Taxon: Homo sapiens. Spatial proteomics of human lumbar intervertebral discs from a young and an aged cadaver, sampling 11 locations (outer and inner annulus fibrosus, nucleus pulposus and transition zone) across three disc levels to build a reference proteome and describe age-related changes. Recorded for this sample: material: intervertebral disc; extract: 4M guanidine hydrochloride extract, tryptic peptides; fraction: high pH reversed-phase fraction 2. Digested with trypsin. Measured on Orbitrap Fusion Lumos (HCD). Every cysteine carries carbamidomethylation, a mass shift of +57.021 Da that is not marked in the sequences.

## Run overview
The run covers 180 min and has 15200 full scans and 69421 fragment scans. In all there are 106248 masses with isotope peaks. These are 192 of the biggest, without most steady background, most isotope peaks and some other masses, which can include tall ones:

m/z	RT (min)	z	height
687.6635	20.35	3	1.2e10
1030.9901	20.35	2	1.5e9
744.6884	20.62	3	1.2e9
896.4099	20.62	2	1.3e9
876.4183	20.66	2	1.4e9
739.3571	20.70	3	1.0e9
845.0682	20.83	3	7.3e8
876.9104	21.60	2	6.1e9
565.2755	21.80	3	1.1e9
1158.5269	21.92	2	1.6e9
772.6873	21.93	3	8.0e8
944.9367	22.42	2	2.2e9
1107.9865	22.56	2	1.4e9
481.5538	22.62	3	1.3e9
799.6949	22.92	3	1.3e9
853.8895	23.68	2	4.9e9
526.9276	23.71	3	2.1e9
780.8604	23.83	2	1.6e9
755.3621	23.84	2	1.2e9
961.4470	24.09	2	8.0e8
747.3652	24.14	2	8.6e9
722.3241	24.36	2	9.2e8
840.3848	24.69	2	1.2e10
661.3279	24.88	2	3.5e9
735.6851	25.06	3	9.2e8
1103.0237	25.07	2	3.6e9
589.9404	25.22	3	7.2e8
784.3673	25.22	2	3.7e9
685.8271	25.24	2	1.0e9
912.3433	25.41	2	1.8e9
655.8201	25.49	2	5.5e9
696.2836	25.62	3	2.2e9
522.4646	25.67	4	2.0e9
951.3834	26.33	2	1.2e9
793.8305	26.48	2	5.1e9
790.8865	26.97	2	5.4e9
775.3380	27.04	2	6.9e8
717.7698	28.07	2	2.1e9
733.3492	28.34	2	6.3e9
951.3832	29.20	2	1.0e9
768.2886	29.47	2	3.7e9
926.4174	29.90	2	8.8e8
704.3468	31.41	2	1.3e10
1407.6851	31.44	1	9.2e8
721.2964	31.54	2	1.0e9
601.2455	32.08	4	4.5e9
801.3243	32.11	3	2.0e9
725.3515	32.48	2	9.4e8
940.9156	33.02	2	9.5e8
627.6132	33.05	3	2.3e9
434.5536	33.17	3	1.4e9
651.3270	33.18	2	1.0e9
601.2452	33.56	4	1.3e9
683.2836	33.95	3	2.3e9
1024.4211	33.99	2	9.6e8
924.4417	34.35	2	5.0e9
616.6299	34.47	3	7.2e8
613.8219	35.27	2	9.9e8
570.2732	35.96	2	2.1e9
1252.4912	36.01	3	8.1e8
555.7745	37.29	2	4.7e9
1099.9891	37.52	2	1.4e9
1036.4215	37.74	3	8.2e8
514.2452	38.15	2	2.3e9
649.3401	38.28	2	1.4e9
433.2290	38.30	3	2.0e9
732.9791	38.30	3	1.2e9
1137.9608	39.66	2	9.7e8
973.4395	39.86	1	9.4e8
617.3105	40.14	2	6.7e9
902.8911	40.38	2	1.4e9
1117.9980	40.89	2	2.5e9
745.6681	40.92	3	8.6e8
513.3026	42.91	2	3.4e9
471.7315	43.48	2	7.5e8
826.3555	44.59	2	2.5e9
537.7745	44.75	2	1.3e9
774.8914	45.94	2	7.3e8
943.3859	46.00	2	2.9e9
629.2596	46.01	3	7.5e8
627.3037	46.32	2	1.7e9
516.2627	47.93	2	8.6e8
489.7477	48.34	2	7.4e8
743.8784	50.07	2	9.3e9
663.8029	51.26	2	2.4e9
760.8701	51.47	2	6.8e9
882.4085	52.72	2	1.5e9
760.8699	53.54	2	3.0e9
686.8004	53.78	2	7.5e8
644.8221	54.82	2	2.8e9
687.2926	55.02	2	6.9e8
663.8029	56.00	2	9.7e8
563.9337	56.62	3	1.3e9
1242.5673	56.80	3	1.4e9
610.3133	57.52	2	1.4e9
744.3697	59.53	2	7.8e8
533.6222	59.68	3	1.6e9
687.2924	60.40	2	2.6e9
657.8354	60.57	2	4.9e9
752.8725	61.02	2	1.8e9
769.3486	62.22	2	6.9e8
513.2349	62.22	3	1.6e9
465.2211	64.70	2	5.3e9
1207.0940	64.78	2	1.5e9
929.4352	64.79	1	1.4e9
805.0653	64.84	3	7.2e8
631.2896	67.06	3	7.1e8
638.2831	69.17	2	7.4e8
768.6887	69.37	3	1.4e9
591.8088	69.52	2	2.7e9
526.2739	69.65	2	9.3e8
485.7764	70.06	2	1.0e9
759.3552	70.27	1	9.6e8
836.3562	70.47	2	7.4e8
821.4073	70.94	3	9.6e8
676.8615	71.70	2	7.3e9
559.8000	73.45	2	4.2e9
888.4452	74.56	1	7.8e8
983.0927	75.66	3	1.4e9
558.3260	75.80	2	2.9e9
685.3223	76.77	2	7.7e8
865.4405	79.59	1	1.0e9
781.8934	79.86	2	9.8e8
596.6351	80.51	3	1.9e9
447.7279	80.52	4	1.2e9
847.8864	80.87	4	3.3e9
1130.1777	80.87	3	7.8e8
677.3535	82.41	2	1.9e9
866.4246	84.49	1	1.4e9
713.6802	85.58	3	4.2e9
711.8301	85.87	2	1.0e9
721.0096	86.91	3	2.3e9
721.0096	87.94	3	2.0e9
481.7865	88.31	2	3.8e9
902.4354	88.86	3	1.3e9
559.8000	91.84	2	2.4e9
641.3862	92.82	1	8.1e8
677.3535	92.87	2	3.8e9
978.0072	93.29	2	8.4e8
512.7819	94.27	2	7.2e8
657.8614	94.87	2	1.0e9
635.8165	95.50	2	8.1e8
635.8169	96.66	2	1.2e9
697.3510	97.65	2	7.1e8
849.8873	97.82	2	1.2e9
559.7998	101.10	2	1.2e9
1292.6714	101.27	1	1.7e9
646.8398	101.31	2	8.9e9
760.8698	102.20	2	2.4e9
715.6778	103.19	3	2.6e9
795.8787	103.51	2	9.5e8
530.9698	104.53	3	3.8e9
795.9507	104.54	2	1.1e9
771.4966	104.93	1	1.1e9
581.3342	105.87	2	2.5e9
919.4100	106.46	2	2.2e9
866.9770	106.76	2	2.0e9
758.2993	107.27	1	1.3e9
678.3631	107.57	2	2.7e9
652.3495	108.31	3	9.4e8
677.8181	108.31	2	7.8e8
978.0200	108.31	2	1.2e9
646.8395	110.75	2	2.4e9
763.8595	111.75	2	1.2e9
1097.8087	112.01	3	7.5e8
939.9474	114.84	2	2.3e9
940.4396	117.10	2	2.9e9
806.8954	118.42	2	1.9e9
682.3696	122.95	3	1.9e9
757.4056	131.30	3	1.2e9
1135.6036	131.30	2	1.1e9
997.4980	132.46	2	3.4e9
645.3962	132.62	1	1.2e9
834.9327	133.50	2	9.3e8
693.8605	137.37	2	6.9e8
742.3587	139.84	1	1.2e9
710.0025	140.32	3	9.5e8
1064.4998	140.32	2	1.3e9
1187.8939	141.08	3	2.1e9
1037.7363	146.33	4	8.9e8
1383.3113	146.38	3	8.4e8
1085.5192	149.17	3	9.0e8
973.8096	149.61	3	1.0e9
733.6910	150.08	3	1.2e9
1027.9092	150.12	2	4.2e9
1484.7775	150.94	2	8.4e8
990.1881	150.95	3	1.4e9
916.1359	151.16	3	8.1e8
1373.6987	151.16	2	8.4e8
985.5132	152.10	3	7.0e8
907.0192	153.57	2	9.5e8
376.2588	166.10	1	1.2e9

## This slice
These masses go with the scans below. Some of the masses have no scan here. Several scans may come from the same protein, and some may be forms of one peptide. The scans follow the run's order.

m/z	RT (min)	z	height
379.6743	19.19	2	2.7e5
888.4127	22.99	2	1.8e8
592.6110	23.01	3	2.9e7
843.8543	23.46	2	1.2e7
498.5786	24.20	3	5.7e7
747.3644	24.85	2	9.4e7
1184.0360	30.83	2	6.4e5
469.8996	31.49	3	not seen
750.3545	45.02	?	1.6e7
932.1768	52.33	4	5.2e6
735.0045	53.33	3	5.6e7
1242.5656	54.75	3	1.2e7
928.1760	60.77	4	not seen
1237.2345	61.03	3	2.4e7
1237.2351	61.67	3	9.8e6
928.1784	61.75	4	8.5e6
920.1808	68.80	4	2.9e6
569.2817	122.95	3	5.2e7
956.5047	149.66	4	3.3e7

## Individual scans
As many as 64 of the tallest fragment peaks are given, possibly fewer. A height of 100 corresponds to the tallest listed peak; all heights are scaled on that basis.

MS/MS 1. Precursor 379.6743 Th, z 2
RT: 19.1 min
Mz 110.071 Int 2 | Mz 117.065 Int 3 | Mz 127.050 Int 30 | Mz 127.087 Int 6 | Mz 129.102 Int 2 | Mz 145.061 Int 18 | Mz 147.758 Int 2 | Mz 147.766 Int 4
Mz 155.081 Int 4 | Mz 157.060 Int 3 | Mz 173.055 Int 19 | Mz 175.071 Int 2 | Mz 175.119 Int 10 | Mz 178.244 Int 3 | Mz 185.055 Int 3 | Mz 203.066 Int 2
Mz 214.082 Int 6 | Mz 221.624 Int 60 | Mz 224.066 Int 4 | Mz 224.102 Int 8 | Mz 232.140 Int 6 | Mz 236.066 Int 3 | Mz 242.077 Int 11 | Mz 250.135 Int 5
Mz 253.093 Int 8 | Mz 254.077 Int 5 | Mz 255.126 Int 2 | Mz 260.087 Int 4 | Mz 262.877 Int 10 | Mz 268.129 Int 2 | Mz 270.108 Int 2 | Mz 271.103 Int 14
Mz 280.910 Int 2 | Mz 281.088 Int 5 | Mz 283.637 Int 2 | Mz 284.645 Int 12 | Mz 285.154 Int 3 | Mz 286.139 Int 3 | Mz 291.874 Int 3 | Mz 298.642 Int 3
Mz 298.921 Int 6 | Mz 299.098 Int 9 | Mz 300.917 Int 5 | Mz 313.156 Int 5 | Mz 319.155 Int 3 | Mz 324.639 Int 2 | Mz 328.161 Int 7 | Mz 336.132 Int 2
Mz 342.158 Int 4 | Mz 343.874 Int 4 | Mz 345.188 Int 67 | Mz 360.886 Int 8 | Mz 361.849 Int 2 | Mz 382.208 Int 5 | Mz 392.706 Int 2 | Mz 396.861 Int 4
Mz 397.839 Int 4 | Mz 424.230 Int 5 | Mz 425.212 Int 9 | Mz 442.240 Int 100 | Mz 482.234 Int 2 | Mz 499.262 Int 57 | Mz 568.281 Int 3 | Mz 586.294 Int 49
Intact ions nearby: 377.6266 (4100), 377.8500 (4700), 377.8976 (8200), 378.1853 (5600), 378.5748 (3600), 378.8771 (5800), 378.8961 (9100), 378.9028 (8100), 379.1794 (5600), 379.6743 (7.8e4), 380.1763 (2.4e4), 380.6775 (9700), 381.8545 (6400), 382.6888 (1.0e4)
Peptide: GDSGPP[+15.9949]GR (fair, 75%)
From: Collagen alpha-1(II) chain (COL2A1, P02458), if the peptide is right
Fragment assignments:
127.087,int GP-CO
145.061,a2
155.081,int GP
173.055,b2
175.071,int DS-CO
175.119,y1
185.055,int DS-H2O
203.066,int DS
221.624,y4++
232.140,y2
242.077,b3-H2O
250.135,y5++
260.087,b3
268.129,int GPP[+15.9949]
284.645,y6-H2O++
299.098,b4-H2O
328.161,y3-NH3
342.158,y7-H2O++
345.188,y3
424.230,y4-H2O
425.212,y4-NH3
442.240,y4
482.234,y5-NH3
499.262,y5
568.281,y6-H2O
586.294,y6

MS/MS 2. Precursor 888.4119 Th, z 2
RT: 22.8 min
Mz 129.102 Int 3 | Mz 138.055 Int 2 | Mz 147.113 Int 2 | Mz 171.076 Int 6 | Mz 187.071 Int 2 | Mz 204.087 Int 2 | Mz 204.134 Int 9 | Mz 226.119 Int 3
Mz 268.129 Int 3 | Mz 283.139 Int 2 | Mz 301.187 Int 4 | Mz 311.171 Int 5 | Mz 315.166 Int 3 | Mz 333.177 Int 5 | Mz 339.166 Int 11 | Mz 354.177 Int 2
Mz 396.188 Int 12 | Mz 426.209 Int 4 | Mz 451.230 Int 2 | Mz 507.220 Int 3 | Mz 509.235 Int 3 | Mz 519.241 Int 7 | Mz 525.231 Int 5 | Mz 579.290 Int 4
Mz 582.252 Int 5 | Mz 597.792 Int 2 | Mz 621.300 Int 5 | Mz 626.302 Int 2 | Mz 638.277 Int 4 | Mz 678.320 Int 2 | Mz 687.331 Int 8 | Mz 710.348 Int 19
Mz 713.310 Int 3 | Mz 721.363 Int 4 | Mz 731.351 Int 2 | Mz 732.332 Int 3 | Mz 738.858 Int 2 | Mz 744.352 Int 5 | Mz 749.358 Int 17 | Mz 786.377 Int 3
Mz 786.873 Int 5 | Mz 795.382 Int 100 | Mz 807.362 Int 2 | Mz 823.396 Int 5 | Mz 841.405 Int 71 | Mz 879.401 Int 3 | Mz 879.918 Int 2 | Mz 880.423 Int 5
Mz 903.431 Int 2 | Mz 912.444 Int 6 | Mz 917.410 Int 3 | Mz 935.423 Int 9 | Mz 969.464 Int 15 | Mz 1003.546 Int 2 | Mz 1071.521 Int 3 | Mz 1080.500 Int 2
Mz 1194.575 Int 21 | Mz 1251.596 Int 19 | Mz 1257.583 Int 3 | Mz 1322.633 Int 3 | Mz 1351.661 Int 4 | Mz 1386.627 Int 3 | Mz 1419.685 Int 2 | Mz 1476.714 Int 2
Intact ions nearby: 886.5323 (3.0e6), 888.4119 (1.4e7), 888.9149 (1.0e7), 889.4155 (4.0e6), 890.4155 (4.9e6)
Peptide: GEP[+15.9949]GPAGPQGAPGPAGEEGK (good, 90%)
From: Collagen alpha-1(II) chain (COL2A1, P02458)
Fragment assignments:
129.102,y1-H2O
147.113,y1
171.076,int P[+15.9949]G
187.071,b2
204.134,y2
226.119,int PQ
268.129,int P[+15.9949]GP
283.139,int GPQ
315.166,y3-H2O
333.177,y3
339.166,int P[+15.9949]GPA
354.177,int AGPQ
396.188,int P[+15.9949]GPAG
451.230,int PAGPQ
507.220,b6-H2O
509.235,int PGPAGE
519.241,y5
525.231,b6
582.252,b7
597.792,y13++
626.302,y14++
687.331,y7
710.348,y16++
738.858,y17++
744.352,y8
786.377,y18-H2O++
786.873,y18-NH3++
795.382,y18++
807.362,b9
823.396,y9-H2O
841.405,y9
879.401,precursor-H2O++
912.444,y10
917.410,b11-H2O
935.423,b11
969.464,y11
1080.500,y12-NH3
1194.575,y13
1251.596,y14
1257.583,b15
1322.633,y15
1419.685,y16
1476.714,y17

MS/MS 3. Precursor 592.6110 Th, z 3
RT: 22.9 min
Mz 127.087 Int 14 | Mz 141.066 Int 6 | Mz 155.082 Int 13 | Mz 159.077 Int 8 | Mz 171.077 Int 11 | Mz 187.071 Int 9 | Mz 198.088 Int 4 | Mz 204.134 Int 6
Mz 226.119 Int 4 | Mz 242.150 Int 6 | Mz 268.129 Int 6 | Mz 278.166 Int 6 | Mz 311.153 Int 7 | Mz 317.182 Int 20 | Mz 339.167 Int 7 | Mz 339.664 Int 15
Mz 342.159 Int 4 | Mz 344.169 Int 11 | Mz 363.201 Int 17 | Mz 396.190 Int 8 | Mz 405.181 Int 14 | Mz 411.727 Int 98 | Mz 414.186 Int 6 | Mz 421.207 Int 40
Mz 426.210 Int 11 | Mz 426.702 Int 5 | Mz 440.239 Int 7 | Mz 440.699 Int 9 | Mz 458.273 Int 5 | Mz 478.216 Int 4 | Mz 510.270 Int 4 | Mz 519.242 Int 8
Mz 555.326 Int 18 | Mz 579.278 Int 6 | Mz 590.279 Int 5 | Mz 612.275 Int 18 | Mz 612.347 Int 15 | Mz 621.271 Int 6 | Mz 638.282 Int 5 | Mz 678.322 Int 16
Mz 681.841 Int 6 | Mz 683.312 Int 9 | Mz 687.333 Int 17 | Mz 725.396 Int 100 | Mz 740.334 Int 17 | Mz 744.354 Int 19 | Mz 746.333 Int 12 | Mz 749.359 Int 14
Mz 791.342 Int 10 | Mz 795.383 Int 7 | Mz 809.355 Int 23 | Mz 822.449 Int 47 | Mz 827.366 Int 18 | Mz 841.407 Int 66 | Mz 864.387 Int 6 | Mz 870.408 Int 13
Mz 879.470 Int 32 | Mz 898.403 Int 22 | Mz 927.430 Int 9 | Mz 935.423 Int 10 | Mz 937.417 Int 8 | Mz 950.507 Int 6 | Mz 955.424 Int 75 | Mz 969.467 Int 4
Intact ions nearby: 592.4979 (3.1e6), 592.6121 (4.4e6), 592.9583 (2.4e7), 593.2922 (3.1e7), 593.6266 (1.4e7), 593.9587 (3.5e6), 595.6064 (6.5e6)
Peptide: GEP[+15.9949]GPAGPQGAPGPAGEEGK (speculative, 30%)
From: Collagen alpha-1(II) chain (COL2A1, P02458), if the peptide is right
Fragment assignments:
159.077,a2
187.071,b2
204.134,y2
226.119,int GPA
268.129,int P[+15.9949]GP
339.167,int P[+15.9949]GPA
344.169,y7++
396.190,int P[+15.9949]GPAG
421.207,y9++
519.242,y5
590.279,y6
687.333,y7
744.354,y8
795.383,y18++
841.407,y9
864.387,b10
935.423,b11
969.467,y11

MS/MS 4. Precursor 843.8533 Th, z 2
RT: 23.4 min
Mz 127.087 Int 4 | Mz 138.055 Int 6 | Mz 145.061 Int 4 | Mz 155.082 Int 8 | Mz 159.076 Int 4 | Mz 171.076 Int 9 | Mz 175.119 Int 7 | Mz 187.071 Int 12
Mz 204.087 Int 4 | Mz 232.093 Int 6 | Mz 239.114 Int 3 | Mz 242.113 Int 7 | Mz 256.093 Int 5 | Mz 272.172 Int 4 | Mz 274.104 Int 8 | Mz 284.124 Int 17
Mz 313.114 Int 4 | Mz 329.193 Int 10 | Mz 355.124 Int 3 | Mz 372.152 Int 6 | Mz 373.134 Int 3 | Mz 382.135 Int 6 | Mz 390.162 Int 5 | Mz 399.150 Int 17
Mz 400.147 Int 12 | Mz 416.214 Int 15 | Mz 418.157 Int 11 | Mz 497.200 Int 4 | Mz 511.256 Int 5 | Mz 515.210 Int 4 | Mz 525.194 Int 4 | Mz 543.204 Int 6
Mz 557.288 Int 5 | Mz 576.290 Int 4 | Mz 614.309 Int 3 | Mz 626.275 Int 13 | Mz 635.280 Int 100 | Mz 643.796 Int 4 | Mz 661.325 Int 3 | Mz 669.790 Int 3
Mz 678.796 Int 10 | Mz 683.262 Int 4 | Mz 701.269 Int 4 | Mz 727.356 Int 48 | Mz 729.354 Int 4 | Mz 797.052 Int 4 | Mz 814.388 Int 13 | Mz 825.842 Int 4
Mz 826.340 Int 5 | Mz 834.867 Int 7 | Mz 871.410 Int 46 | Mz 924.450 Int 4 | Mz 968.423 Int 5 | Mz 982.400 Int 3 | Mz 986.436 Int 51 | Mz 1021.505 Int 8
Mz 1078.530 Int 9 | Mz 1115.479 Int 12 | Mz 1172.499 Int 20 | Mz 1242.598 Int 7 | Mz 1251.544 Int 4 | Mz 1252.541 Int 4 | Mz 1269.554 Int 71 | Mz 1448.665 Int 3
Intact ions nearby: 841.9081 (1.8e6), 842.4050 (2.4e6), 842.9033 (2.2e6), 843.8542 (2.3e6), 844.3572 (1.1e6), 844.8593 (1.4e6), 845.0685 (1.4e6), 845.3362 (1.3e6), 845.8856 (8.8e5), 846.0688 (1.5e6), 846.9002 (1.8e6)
Peptide: GESGSPGEN[+0.9840]GSP[+15.9949]GPMGPR (firm, 99%)
From: Collagen alpha-1(II) chain (COL2A1, P02458)
Fragment assignments:
127.087,int PG-CO
145.061,int SG
155.082,int PG
159.076,a2
171.076,int P[+15.9949]G
175.119,y1
187.071,b2
232.093,int SGS
242.113,int GSP
256.093,b3-H2O
272.172,y2
274.104,b3
284.124,int PGE
313.114,b4-H2O
329.193,y3
373.134,int N[+0.9840]GSP[+15.9949]
390.162,a5
399.150,int PGEN[+0.9840]
400.147,b5-H2O
418.157,b5
497.200,b6-H2O
515.210,b6
543.204,int PGEN[+0.9840]GS
557.288,y5
614.309,y6
626.275,y13-H2O++
635.280,y13++
669.790,y14-H2O++
678.796,y14++
683.262,b8-H2O
701.269,b8
727.356,y7
814.388,y8
871.410,y9
968.423,y10-H2O
986.436,y10
1115.479,y11
1172.499,y12
1251.544,y13-H2O
1252.541,y13-H2O iso1
1269.554,y13

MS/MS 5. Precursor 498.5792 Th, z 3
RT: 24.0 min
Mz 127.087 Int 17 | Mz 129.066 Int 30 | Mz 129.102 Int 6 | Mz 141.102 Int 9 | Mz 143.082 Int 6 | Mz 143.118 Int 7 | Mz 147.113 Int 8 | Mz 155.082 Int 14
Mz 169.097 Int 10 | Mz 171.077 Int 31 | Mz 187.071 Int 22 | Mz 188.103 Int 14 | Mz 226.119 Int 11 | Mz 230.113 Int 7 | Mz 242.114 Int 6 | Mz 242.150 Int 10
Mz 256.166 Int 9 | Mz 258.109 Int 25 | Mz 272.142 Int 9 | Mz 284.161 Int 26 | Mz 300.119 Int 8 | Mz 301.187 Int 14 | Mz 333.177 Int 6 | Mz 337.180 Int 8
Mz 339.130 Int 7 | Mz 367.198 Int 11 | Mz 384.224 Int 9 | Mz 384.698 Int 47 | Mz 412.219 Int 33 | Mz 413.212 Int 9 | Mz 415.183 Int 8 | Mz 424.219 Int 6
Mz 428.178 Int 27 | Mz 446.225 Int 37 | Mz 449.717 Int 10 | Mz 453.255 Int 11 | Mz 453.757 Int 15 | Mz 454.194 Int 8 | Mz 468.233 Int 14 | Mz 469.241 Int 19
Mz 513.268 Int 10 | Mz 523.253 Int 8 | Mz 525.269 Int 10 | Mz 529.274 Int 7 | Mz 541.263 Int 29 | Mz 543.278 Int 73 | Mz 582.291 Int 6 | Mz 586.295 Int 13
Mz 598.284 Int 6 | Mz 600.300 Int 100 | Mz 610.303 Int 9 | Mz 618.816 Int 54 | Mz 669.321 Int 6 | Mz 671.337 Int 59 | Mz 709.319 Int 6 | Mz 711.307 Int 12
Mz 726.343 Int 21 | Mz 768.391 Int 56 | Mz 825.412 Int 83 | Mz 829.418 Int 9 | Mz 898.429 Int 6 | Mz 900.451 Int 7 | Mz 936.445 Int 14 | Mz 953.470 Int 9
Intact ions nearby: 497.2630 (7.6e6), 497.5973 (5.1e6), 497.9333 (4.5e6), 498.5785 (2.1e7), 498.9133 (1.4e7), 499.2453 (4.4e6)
Peptide: AGEP[+15.9949]GLQGPAGPP[+15.9949]GEK (fair, 75%)
From: Collagen alpha-1(II) chain (COL2A1, P02458), if the peptide is right
Fragment assignments:
127.087,int GP-CO
129.066,b2
129.102,y1-H2O
141.102,int PA-CO
143.082,int P[+15.9949]G-CO
147.113,y1
155.082,int GP
169.097,int PA
171.077,int P[+15.9949]G
187.071,int GE
226.119,int GPA
230.113,a3
242.150,int LQ
258.109,b3
272.142,y5++
284.161,int P[+15.9949]GL
300.119,int GEP[+15.9949]
333.177,y3
384.698,y8++
412.219,int P[+15.9949]GLQ
413.212,y9++
428.178,b5
446.225,y4
468.233,y10-H2O++
469.241,int P[+15.9949]GLQG
513.268,a6
523.253,b6-H2O
525.269,y5-H2O
541.263,b6
543.278,y5
582.291,y6-H2O
600.300,y6
610.303,y13-NH3++
618.816,y13++
669.321,b7
671.337,y7
709.319,b8-NH3
726.343,b8
768.391,y8
825.412,y9
936.445,y10-NH3
953.470,y10

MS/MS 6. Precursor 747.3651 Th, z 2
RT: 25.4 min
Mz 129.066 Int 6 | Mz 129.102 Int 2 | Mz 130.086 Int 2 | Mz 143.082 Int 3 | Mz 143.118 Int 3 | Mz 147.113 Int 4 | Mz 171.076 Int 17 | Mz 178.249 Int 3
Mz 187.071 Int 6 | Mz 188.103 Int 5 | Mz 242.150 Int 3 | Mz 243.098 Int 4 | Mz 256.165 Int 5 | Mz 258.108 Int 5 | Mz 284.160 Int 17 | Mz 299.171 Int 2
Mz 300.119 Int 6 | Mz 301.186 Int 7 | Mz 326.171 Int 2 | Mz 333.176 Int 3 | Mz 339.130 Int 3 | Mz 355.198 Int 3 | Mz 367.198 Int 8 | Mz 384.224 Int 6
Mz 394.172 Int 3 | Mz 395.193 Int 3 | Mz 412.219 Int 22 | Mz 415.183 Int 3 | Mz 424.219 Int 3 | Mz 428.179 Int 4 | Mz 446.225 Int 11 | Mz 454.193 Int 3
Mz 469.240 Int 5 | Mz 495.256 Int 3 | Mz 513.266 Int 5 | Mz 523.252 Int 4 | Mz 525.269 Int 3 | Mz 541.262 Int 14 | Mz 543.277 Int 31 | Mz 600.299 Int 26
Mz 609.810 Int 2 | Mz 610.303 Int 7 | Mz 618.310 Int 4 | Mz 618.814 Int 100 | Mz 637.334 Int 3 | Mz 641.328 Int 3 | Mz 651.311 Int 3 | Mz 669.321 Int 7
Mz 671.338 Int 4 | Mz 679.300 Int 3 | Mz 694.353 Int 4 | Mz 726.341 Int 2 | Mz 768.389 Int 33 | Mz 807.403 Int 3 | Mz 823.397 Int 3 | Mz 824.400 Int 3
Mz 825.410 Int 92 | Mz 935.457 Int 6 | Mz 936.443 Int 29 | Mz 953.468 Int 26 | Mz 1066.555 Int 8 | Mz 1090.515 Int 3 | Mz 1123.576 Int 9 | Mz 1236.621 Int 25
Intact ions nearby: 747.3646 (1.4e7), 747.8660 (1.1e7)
Peptide: AGEP[+15.9949]GLQGPAGPP[+15.9949]GEK (good, 90%)
From: Collagen alpha-1(II) chain (COL2A1, P02458)
Fragment assignments:
129.066,b2
129.102,y1-H2O
130.086,y1-NH3
143.082,int P[+15.9949]G-CO
147.113,y1
171.076,int P[+15.9949]G
187.071,int GE
242.150,int LQ
243.098,int EP[+15.9949]
258.108,b3
284.160,int P[+15.9949]GL
299.171,int GLQ
300.119,int GEP[+15.9949]
333.176,y3
412.219,int P[+15.9949]GLQ
428.179,b5
446.225,y4
469.240,int P[+15.9949]GLQG
513.266,a6
523.252,b6-H2O
525.269,y5-H2O
541.262,b6
543.277,y5
600.299,y6
609.810,y13-H2O++
610.303,y13-NH3++
618.814,y13++
641.328,a7
651.311,b7-H2O
669.321,b7
671.338,y7
726.341,b8
768.389,y8
807.403,y9-H2O
823.397,b9
825.410,y9
935.457,y10-H2O
936.443,y10-NH3
953.468,y10
1066.555,y11
1123.576,y12
1236.621,y13

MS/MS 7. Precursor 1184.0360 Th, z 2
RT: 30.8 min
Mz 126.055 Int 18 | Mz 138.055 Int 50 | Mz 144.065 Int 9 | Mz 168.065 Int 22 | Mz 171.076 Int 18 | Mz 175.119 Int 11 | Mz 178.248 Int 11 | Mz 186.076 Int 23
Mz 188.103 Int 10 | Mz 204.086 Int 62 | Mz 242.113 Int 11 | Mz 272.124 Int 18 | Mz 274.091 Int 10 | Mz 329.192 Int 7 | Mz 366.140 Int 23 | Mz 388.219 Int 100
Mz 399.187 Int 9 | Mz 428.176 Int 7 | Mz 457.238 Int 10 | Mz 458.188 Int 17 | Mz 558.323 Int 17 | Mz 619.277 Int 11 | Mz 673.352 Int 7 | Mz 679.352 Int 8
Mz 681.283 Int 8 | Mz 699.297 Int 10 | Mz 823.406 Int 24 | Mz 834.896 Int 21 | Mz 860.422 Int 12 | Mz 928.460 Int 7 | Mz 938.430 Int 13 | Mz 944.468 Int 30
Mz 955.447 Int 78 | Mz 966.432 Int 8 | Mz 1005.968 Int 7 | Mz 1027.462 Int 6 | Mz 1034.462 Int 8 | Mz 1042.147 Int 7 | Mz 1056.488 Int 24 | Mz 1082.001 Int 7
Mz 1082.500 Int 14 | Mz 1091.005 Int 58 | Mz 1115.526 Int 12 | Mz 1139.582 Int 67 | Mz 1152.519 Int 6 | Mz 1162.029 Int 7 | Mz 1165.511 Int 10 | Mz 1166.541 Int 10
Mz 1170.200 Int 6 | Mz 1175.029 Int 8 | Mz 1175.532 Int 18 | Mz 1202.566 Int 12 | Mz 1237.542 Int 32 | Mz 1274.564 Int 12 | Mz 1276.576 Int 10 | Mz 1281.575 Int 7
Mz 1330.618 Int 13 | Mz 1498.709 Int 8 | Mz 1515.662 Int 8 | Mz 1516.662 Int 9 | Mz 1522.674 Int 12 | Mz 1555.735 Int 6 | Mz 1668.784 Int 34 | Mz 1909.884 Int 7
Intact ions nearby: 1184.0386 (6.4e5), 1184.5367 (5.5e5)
Peptide: GEP[+15.9949]GTPGSP[+15.9949]GPAGASGNP[+15.9949]GTDGIP[+15.9949]GAK (fair, 70%)
From: Collagen alpha-1(II) chain (COL2A1, P02458), if the peptide is right
Fragment assignments:
171.076,int P[+15.9949]G
242.113,int PGS
272.124,a3
388.219,y4
399.187,int DGIP[+15.9949]
458.188,b5
558.323,y6
673.352,y7
681.283,b8-H2O
699.297,b8
834.896,y19++
944.468,y10
955.447,y22++
1005.968,y23++
1082.001,y25-H2O++
1082.500,y25-NH3++
1091.005,y25++
1115.526,y12
1165.511,b14
1175.029,precursor-H2O++
1175.532,precursor-NH3++
1202.566,y13
1330.618,y15
1498.709,y17
1555.735,y18
1668.784,y19
1909.884,y22

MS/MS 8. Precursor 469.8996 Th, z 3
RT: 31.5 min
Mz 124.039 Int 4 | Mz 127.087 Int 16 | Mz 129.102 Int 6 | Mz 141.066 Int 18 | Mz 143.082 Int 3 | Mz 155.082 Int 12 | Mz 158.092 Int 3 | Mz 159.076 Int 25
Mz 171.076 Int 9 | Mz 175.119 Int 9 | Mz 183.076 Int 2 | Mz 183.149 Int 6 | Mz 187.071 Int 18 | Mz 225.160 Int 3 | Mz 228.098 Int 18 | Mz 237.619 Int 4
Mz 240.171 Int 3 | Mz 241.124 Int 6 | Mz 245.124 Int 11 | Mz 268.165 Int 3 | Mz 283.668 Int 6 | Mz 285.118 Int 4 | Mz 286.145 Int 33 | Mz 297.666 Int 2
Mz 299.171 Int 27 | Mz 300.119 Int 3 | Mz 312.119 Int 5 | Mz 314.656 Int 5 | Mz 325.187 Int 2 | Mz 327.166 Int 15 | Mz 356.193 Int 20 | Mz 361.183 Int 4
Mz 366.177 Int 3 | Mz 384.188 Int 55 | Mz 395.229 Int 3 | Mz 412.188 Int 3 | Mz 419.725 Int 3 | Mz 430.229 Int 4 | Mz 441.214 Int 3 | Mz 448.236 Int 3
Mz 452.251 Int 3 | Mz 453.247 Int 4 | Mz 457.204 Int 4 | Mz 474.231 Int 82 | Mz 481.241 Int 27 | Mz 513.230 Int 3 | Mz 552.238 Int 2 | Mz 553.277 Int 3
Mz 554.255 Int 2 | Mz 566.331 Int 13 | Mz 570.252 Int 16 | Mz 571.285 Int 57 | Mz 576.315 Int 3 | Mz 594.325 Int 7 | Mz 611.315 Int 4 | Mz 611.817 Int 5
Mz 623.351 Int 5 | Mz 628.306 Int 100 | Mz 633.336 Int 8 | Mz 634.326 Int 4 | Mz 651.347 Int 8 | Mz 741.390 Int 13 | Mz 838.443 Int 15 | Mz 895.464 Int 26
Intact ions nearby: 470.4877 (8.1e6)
Peptide: GEP[+15.9949]GGVGPIGPP[+15.9949]GER (good, 90%)
From: Collagen alpha-1(II) chain (COL2A1, P02458)
Fragment assignments:
127.087,int GP-CO
143.082,int P[+15.9949]G-CO
155.082,int GP
158.092,y1-NH3
159.076,a2
171.076,int P[+15.9949]G
175.119,y1
187.071,b2
228.098,int P[+15.9949]GG
237.619,y4++
268.165,int GPI
286.145,y5++
300.119,b3
314.656,y6++
325.187,int GPIG
327.166,int P[+15.9949]GGV
361.183,y3
384.188,int P[+15.9949]GGVG
419.725,y8++
448.236,y9++
457.204,y4-NH3
474.231,y4
481.241,int P[+15.9949]GGVGP
513.230,b6
552.238,b7-H2O
553.277,y5-H2O
554.255,y5-NH3
570.252,b7
571.285,y5
611.315,y13++
611.817,y13++ iso1
628.306,y6
741.390,y7
838.443,y8
895.464,y9

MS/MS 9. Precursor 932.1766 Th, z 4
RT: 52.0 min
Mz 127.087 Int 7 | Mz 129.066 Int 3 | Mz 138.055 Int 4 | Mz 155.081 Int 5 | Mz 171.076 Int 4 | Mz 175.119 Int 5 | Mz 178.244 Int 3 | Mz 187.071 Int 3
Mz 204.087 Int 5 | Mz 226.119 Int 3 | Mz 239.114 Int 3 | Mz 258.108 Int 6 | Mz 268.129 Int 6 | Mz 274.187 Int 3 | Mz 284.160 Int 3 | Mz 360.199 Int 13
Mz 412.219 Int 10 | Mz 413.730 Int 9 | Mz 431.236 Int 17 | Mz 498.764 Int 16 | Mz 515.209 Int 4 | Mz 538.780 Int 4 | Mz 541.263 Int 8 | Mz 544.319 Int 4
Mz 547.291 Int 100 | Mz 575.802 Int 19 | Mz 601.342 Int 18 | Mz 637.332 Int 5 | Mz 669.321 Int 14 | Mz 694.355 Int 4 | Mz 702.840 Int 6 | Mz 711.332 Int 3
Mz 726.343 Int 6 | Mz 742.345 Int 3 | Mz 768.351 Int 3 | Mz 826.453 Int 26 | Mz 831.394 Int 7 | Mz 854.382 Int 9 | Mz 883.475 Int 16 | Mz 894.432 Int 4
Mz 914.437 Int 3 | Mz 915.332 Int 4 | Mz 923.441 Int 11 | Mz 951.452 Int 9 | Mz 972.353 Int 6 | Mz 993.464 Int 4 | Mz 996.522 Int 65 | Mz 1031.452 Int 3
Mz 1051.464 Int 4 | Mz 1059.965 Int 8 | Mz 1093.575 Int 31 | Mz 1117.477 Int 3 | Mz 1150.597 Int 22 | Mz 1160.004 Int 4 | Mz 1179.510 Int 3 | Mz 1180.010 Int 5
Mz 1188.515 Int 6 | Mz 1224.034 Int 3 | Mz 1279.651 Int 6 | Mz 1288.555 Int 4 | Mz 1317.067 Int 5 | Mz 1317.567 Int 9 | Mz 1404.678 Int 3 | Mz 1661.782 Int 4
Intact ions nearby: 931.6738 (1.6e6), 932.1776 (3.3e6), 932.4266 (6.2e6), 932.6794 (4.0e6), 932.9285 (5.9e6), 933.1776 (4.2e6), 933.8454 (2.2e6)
Relative to scan 6, this peptide measures about 2231.96 Da heavier. Shared peaks include scan 6's b2, b3, b6, b7 and b8.
Peptide: AGEP[+15.9949]GLQGPAGPP[+15.9949]GEKGEP[+15.9949]GDDGP[+15.9949]SGAEGPP[+15.9949]GPQGLAGQR (fair, 65%)
From: Collagen alpha-1(II) chain (COL2A1, P02458), if the peptide is right
Fragment assignments:
127.087,int GP-CO
129.066,b2
155.081,int GP
171.076,int P[+15.9949]G
175.119,y1
187.071,int GE
226.119,int PQ
258.108,b3
268.129,int GPP[+15.9949]
284.160,int P[+15.9949]GL
360.199,y3
412.219,int P[+15.9949]GLQ
413.730,y8++
431.236,y4
498.764,y10++
515.209,int P[+15.9949]SGAEG
538.780,y11-NH3++
541.263,b6
544.319,y5
547.291,y11++
575.802,y12++
601.342,y6
669.321,b7
726.343,b8
826.453,y8
831.394,b18++
883.475,y9
894.432,b10
951.452,b11
996.522,y10
1031.452,b22++
1059.965,b23++
1093.575,y11
1117.477,y24-NH3++
1150.597,y12
1160.004,b25++
1179.510,b26-H2O++
1180.010,b26-NH3++
1188.515,b26++
1224.034,b27++
1279.651,y13
1288.555,b28++
1317.067,b29++
1317.567,b29++ iso1
1661.782,b18

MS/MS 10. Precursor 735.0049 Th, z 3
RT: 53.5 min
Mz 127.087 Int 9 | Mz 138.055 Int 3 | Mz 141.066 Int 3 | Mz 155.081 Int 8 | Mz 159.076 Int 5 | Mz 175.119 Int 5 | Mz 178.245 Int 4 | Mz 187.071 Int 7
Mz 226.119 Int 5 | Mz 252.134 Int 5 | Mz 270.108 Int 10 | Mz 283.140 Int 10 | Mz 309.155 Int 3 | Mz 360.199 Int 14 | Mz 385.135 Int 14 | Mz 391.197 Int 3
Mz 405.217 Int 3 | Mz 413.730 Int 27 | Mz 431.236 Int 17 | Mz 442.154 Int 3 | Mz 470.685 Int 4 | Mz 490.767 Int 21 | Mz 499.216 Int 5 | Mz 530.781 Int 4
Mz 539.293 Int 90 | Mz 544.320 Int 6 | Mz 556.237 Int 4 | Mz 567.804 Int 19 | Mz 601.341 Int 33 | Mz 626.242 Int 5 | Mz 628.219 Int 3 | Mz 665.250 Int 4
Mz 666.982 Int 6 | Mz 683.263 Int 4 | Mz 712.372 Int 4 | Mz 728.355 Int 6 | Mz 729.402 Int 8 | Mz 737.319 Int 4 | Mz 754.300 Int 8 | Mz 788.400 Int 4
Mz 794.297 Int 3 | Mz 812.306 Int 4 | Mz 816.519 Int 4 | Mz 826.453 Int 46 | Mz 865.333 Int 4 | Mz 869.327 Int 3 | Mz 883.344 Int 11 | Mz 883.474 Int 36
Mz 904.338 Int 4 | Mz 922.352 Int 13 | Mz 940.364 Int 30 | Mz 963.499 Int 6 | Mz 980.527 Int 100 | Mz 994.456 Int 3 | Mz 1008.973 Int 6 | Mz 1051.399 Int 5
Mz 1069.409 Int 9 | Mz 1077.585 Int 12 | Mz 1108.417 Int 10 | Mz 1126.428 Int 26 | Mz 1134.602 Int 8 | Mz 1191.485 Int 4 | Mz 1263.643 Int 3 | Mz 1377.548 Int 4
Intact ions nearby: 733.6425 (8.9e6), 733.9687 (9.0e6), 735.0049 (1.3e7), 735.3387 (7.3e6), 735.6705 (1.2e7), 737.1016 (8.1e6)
Peptide: GEPGDDGPSGAEGPPGPQGLAGQR (firm, 99%)
From: Collagen alpha-1(II) chain (COL2A1, P02458)
Fragment assignments:
127.087,int PG-CO
155.081,int PG
159.076,a2
175.119,y1
187.071,b2
226.119,int PQ
252.134,int GPP
270.108,int PGD
283.140,int GPQ
309.155,int GPPG
360.199,y3
385.135,int PGDD
405.217,y8-NH3++
413.730,y8++
431.236,y4
442.154,int PGDDG
490.767,y10++
499.216,int PSGAEG
530.781,y11-NH3++
539.293,y11++
544.320,y5
567.804,y12++
601.341,y6
628.219,b7
712.372,y7-NH3
729.402,y7
788.400,y17++
794.297,b9-H2O
812.306,b9
826.453,y8
869.327,b10
883.474,y9
922.352,b11-H2O
940.364,b11
963.499,y10-NH3
980.527,y10
1008.973,y22++
1051.399,b12-H2O
1069.409,b12
1077.585,y11
1108.417,b13-H2O
1126.428,b13
1134.602,y12
1263.643,y13
1377.548,b16

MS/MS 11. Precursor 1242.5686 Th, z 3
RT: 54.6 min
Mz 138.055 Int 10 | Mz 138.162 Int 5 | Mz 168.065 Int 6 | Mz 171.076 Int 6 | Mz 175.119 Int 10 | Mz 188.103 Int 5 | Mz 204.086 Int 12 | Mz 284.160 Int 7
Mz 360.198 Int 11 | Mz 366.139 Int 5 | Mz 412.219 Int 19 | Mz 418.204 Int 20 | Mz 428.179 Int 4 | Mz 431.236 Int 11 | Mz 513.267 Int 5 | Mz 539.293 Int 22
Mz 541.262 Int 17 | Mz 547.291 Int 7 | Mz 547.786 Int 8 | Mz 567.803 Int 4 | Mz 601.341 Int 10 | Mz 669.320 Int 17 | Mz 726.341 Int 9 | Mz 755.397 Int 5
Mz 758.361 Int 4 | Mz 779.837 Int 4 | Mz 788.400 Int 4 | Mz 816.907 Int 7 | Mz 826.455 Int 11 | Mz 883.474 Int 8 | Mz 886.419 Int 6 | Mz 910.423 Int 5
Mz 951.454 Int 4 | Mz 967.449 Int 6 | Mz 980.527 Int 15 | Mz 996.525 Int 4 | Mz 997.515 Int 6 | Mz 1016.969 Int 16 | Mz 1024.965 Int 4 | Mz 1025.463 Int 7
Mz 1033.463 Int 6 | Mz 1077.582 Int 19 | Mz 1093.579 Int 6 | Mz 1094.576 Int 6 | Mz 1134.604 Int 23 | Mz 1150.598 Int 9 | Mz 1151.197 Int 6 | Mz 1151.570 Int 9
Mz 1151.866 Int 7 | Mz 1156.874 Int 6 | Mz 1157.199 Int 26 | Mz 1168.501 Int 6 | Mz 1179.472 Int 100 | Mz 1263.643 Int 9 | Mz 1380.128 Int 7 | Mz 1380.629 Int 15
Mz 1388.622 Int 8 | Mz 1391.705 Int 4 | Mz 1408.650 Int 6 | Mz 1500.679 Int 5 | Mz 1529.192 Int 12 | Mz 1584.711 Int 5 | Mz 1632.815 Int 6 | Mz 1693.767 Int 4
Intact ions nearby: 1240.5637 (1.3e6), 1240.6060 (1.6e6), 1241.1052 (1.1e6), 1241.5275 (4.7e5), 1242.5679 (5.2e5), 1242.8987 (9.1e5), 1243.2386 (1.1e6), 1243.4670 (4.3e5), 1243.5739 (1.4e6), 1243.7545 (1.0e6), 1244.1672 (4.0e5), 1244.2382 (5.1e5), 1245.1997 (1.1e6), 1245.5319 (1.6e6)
Compared with scan 6, this peptide measures about 2231.97 Da heavier. Recurring here: scan 6's b5, b6, b7 and b8.
Peptide: AGEP[+15.9949]GLQGP[+15.9949]AGP[+15.9949]P[+15.9949]GEKGEP[+15.9949]GDDGPSGAEGPPGPQGLAGQR (fair, 70%)
From: Collagen alpha-1(II) chain (COL2A1, P02458), if the peptide is right
Fragment assignments:
171.076,int P[+15.9949]G
175.119,y1
284.160,int P[+15.9949]GL
360.198,y3
412.219,int P[+15.9949]GLQ
428.179,b5
431.236,y4
513.267,a6
539.293,y11++
541.262,b6
567.803,y12++
601.341,y6
669.320,b7
726.341,b8
788.400,y17++
816.907,y18++
826.455,y8
883.474,y9
910.423,b10
967.449,b11
980.527,y10
1016.969,y22++
1077.582,y11
1134.604,y12
1156.874,y37+++
1263.643,y13
1380.128,y29++
1380.629,y29++ iso1
1391.705,y15
1408.650,y30++
1500.679,y32++
1529.192,y33++
1584.711,y34-NH3++
1632.815,y18
1693.767,b18

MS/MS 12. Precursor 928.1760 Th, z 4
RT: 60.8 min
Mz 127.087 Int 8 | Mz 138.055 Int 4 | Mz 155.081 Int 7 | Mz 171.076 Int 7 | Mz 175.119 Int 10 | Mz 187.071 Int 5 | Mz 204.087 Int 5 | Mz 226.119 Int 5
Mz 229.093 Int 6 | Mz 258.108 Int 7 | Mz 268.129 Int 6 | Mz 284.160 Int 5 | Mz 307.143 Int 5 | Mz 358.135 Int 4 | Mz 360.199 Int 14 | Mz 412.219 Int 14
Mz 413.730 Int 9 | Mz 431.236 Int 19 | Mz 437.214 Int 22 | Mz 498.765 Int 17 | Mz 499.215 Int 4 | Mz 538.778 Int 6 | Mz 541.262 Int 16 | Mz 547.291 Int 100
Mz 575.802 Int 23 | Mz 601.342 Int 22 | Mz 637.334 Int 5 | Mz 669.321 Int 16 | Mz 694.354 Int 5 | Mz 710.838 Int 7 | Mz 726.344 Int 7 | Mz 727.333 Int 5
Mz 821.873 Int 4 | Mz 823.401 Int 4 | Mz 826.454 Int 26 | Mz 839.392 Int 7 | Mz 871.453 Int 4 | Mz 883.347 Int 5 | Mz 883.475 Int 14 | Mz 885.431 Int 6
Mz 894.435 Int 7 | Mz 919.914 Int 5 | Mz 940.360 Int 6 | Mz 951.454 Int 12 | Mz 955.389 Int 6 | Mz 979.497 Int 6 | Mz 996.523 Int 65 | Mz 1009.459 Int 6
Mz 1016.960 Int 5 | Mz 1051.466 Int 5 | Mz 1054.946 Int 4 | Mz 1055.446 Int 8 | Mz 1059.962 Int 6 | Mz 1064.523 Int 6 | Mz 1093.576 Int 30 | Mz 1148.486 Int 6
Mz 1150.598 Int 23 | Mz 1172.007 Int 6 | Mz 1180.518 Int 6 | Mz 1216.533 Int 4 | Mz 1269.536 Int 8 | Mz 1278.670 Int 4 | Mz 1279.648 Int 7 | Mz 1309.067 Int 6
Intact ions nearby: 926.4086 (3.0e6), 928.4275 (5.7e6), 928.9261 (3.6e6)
Peptide: AGEP[+15.9949]GLQGPAGPP[+15.9949]GEKGEP[+15.9949]GDDGPSGAEGPP[+15.9949]GPQGLAGQR (tentative, 40%) or AGEP[+15.9949]GLQGPAGP[+15.9949]P[+15.9949]GEKGEPGDDGPSGAEGPP[+15.9949]GPQGLAGQR (speculative, 25%)
From: Collagen alpha-1(II) chain (COL2A1, P02458), if the peptide is right
Fragment assignments (best match):
127.087,int GP-CO
155.081,int GP
171.076,int P[+15.9949]G
175.119,y1
187.071,int GE
226.119,int PQ
258.108,b3
268.129,int GPP[+15.9949]
284.160,int P[+15.9949]GL
360.199,y3
412.219,int P[+15.9949]GLQ
413.730,y8++
431.236,y4
498.765,y10++
499.215,int PSGAEG
538.778,y11-NH3++
541.262,b6
547.291,y11++
575.802,y12++
601.342,y6
669.321,b7
726.344,b8
823.401,b9
826.454,y8
883.475,y9
894.435,b10
951.454,b11
979.497,y10-NH3
996.523,y10
1059.962,b23++
1093.576,y11
1150.598,y12
1172.007,b26-NH3++
1180.518,b26++
1279.648,y13
1309.067,b29++

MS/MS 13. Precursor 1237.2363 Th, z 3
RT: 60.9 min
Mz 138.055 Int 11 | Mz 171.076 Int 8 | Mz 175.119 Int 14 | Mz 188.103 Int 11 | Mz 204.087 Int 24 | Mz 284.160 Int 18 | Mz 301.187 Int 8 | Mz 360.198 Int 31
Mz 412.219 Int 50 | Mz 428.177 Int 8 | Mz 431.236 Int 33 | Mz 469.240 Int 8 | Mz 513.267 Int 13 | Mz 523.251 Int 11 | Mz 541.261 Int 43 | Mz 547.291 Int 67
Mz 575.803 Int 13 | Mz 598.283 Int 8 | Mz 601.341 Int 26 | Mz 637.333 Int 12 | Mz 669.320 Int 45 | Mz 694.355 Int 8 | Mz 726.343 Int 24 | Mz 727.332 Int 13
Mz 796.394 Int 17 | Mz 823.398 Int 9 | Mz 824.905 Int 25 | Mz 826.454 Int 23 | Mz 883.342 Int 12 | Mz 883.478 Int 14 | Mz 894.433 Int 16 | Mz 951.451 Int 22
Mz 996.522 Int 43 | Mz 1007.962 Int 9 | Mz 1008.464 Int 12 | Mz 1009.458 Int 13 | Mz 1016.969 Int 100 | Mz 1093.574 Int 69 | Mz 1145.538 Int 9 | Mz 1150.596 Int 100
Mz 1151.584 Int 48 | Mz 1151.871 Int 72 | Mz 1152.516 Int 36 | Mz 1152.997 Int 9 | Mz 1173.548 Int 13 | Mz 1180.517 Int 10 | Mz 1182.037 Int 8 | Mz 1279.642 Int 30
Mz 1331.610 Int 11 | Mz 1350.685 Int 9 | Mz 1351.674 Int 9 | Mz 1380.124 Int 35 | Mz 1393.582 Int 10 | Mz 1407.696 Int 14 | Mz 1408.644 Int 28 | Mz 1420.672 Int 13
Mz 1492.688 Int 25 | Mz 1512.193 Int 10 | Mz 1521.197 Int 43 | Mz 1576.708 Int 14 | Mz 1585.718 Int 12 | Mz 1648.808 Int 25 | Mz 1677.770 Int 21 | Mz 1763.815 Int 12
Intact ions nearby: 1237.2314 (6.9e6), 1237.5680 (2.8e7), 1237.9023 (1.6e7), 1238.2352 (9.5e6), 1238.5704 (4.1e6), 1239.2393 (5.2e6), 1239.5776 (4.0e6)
Relative to scan 6, the neutral mass is about 2215.97 Da heavier. Recurring here: that scan's b5, b6, b7, b8 and b9.
Peptide: AGEP[+15.9949]GLQGPAGP[+15.9949]P[+15.9949]GEKGEPGDDGPSGAEGPP[+15.9949]GPQGLAGQR (fair, 65%) or AGEP[+15.9949]GLQGPAGPP[+15.9949]GEKGEP[+15.9949]GDDGPSGAEGPP[+15.9949]GPQGLAGQR (speculative, 5%)
From: Collagen alpha-1(II) chain (COL2A1, P02458), if the peptide is right
Fragment assignments (best match):
171.076,int P[+15.9949]G
175.119,y1
284.160,int P[+15.9949]GL
360.198,y3
412.219,int P[+15.9949]GLQ
428.177,b5
431.236,y4
469.240,int P[+15.9949]GLQG
513.267,a6
523.251,b6-H2O
541.261,b6
547.291,y11++
575.803,y12++
598.283,int P[+15.9949]P[+15.9949]GEKG
601.341,y6
669.320,b7
726.343,b8
796.394,y17++
823.398,b9
824.905,y18++
826.454,y8
883.478,y9
894.433,b10
951.451,b11
996.522,y10
1007.962,y22-H2O++
1008.464,y22-NH3++
1016.969,y22++
1093.574,y11
1150.596,y12
1180.517,b26++
1279.642,y13
1350.685,y14
1380.124,y29++
1407.696,y15
1408.644,y30++
1492.688,y32++
1512.193,y33-H2O++
1521.197,y33++
1576.708,y34-NH3++
1648.808,y18
1677.770,b18
1763.815,y19

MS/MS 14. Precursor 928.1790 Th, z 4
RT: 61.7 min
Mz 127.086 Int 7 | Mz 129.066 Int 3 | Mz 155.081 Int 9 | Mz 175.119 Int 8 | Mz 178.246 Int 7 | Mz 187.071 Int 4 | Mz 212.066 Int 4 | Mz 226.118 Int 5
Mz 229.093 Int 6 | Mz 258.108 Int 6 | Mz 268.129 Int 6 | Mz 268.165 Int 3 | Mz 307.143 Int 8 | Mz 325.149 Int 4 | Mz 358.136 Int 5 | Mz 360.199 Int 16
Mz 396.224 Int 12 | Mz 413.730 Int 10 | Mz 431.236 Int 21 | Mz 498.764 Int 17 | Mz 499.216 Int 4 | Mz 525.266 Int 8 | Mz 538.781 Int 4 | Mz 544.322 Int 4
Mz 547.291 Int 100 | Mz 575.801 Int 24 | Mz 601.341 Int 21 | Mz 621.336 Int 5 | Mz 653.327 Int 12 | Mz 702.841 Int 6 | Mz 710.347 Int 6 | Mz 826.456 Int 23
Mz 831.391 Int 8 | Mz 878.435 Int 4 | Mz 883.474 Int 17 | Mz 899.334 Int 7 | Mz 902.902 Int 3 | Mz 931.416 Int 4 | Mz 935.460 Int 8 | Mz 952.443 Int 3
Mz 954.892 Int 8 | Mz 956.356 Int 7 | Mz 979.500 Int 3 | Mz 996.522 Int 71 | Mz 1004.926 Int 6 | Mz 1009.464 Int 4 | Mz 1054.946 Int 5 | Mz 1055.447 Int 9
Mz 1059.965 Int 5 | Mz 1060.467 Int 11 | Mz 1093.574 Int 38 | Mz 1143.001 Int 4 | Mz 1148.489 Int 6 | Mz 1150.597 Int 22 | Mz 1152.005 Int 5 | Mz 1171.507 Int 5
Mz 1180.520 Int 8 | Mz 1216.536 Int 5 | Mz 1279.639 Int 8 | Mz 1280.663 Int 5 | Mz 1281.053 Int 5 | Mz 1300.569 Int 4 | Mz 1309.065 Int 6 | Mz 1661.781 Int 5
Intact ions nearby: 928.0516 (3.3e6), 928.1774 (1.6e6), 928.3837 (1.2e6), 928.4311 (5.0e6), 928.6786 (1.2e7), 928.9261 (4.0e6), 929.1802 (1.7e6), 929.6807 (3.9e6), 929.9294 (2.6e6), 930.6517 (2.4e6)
Relative to scan 10, this peptide measures about 1506.69 Da heavier. Shared peaks include scan 10's y1, y3, y4, y5, y6, y8, y8++ and y9.
Peptide: AGEPGLQGPAGP[+15.9949]P[+15.9949]GEKGEP[+15.9949]GDDGPSGAEGPP[+15.9949]GPQGLAGQR (fair, 65%)
From: Collagen alpha-1(II) chain (COL2A1, P02458), if the peptide is right
Fragment assignments:
127.086,int PG-CO
129.066,b2
155.081,int PG
175.119,y1
187.071,int GE
226.118,int PQ
258.108,b3
268.129,int GPP[+15.9949]
268.165,int PGL
325.149,int GPP[+15.9949]G
360.199,y3
396.224,int PGLQ
413.730,y8++
431.236,y4
498.764,y10++
499.216,int PSGAEG
525.266,b6
538.781,y11-NH3++
544.322,y5
547.291,y11++
575.801,y12++
601.341,y6
653.327,b7
710.347,b8
826.456,y8
831.391,b18++
878.435,b10
883.474,y9
931.416,y20-NH3++
935.460,b11
979.500,y10-NH3
996.522,y10
1059.965,b23++
1060.467,b23++ iso1
1093.574,y11
1143.001,b25-H2O++
1150.597,y12
1152.005,b25++
1171.507,b26-H2O++
1180.520,b26++
1279.639,y13
1309.065,b29++
1661.781,b18

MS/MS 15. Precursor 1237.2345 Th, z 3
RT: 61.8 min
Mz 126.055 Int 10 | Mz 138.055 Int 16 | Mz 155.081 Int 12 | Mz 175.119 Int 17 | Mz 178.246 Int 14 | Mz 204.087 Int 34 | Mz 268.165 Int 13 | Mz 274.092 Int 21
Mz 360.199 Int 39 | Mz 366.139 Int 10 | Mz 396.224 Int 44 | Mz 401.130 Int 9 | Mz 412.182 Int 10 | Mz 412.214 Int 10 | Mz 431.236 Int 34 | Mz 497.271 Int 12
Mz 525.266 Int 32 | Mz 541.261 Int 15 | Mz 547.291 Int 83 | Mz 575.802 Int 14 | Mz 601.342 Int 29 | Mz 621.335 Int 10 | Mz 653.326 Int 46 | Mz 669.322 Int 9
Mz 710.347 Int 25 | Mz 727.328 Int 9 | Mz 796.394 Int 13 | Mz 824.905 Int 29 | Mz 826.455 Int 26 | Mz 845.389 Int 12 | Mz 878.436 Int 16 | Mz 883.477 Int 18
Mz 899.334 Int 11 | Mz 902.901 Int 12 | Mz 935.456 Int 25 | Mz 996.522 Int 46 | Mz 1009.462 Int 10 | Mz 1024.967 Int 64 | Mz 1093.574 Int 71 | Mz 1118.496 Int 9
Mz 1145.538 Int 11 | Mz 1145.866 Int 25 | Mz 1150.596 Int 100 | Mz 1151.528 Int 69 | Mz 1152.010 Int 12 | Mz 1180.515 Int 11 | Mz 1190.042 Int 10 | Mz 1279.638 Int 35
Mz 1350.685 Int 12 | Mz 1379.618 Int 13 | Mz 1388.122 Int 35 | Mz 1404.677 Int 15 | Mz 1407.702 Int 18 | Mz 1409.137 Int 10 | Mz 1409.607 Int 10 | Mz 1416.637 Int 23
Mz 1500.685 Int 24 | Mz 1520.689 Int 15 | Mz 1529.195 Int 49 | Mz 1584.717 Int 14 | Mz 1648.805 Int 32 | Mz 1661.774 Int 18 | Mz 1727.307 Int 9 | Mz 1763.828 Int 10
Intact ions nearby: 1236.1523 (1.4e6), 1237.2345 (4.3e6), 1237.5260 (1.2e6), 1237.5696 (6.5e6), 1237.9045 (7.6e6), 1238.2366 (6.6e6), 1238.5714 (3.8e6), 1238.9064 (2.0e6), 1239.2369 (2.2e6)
Compared with scan 10, this peptide measures about 1506.69 Da heavier. The peaks in common include scan 10's y1, y3, y4, y6, y8 and y9.
Peptide: AGEPGLQGPAGP[+15.9949]P[+15.9949]GEKGEP[+15.9949]GDDGPSGAEGPP[+15.9949]GPQGLAGQR (tentative, 55%)
From: Collagen alpha-1(II) chain (COL2A1, P02458), if the peptide is right
Fragment assignments:
155.081,int PG
175.119,y1
268.165,int PGL
360.199,y3
396.224,int PGLQ
401.130,int P[+15.9949]GDD
412.182,b5
431.236,y4
497.271,a6
525.266,b6
541.261,int P[+15.9949]P[+15.9949]GEK
547.291,y11++
575.802,y12++
601.342,y6
653.326,b7
710.347,b8
796.394,y17++
824.905,y18++
826.455,y8
878.436,b10
883.477,y9
935.456,b11
996.522,y10
1024.967,y22++
1093.574,y11
1150.596,y12
1152.010,b25++
1180.515,b26++
1279.638,y13
1350.685,y14
1379.618,y29-NH3++
1388.122,y29++
1407.702,y15
1416.637,y30++
1500.685,y32++
1520.689,y33-NH3++
1529.195,y33++
1584.717,y34-NH3++
1648.805,y18
1661.774,b18
1763.828,y19

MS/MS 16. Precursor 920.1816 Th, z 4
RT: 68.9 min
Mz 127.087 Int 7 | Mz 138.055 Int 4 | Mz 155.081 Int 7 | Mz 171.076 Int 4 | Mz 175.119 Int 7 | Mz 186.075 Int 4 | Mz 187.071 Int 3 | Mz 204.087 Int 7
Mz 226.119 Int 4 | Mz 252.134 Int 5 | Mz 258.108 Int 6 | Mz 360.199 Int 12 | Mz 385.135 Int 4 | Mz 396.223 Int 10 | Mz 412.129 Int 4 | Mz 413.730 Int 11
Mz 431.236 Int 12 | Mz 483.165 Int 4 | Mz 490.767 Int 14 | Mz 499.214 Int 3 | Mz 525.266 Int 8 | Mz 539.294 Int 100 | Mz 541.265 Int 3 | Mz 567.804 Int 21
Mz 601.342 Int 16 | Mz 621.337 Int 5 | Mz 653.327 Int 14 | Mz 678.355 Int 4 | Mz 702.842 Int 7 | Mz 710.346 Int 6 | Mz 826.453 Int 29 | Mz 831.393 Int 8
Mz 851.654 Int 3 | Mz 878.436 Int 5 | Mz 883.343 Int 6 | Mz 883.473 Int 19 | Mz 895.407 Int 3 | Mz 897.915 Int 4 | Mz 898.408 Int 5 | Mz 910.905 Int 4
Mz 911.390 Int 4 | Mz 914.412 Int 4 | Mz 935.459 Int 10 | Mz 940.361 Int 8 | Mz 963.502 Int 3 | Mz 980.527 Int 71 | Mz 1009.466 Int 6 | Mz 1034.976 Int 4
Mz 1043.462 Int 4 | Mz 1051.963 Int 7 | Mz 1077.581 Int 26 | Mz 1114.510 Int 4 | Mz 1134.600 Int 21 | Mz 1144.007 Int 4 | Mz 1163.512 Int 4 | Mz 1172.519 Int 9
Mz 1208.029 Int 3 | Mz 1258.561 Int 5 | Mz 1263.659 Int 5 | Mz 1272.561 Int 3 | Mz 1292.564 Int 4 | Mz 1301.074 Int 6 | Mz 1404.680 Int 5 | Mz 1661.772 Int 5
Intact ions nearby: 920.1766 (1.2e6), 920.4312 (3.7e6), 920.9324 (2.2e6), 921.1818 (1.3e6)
Peptide: not identified

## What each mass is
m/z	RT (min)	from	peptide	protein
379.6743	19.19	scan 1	GDSGPP[+15.9949]GR (uncertain)	COL2A1, if the peptide is right
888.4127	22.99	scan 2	GEP[+15.9949]GPAGPQGAPGPAGEEGK	COL2A1
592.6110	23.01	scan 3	GEP[+15.9949]GPAGPQGAPGPAGEEGK (only a guess)	COL2A1, if the peptide is right
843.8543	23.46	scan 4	GESGSPGEN[+0.9840]GSP[+15.9949]GPMGPR	COL2A1
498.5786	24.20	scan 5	AGEP[+15.9949]GLQGPAGPP[+15.9949]GEK (uncertain)	COL2A1, if the peptide is right
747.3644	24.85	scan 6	AGEP[+15.9949]GLQGPAGPP[+15.9949]GEK	COL2A1
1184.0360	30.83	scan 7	GEP[+15.9949]GTPGSP[+15.9949]GPAGASGNP[+15.9949]GTDGIP[+15.9949]GAK (uncertain)	COL2A1, if the peptide is right
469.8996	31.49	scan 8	GEP[+15.9949]GGVGPIGPP[+15.9949]GER	COL2A1
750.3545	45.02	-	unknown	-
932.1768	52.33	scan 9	AGEP[+15.9949]GLQGPAGPP[+15.9949]GEKGEP[+15.9949]GDDGP[+15.9949]SGAEGPP[+15.9949]GPQGLAGQR (uncertain)	COL2A1, if the peptide is right
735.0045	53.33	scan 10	GEPGDDGPSGAEGPPGPQGLAGQR	COL2A1
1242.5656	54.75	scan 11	AGEP[+15.9949]GLQGP[+15.9949]AGP[+15.9949]P[+15.9949]GEKGEP[+15.9949]GDDGPSGAEGPPGPQGLAGQR (uncertain)	COL2A1, if the peptide is right
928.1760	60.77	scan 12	AGEP[+15.9949]GLQGPAGPP[+15.9949]GEKGEP[+15.9949]GDDGPSGAEGPP[+15.9949]GPQGLAGQR (only a guess)	COL2A1, if the peptide is right
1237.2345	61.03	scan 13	AGEP[+15.9949]GLQGPAGP[+15.9949]P[+15.9949]GEKGEPGDDGPSGAEGPP[+15.9949]GPQGLAGQR (uncertain)	COL2A1, if the peptide is right
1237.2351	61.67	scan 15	AGEPGLQGPAGP[+15.9949]P[+15.9949]GEKGEP[+15.9949]GDDGPSGAEGPP[+15.9949]GPQGLAGQR (uncertain)	COL2A1, if the peptide is right
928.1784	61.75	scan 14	AGEPGLQGPAGP[+15.9949]P[+15.9949]GEKGEP[+15.9949]GDDGPSGAEGPP[+15.9949]GPQGLAGQR (uncertain)	COL2A1, if the peptide is right
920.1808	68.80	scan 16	unknown	-
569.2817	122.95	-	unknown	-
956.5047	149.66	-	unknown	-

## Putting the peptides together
- Scans 2, 4, 6, 8 and 10: 5 peptides of Collagen alpha-1(II) chain (COL2A1, P02458). These scans cover residues 309-326, 471-490, 495-509 and 941-980 of its 1487 residues. Scans 1, 3, 5, 7, 9, 11, 12, 13, 14 and 15 may belong here too.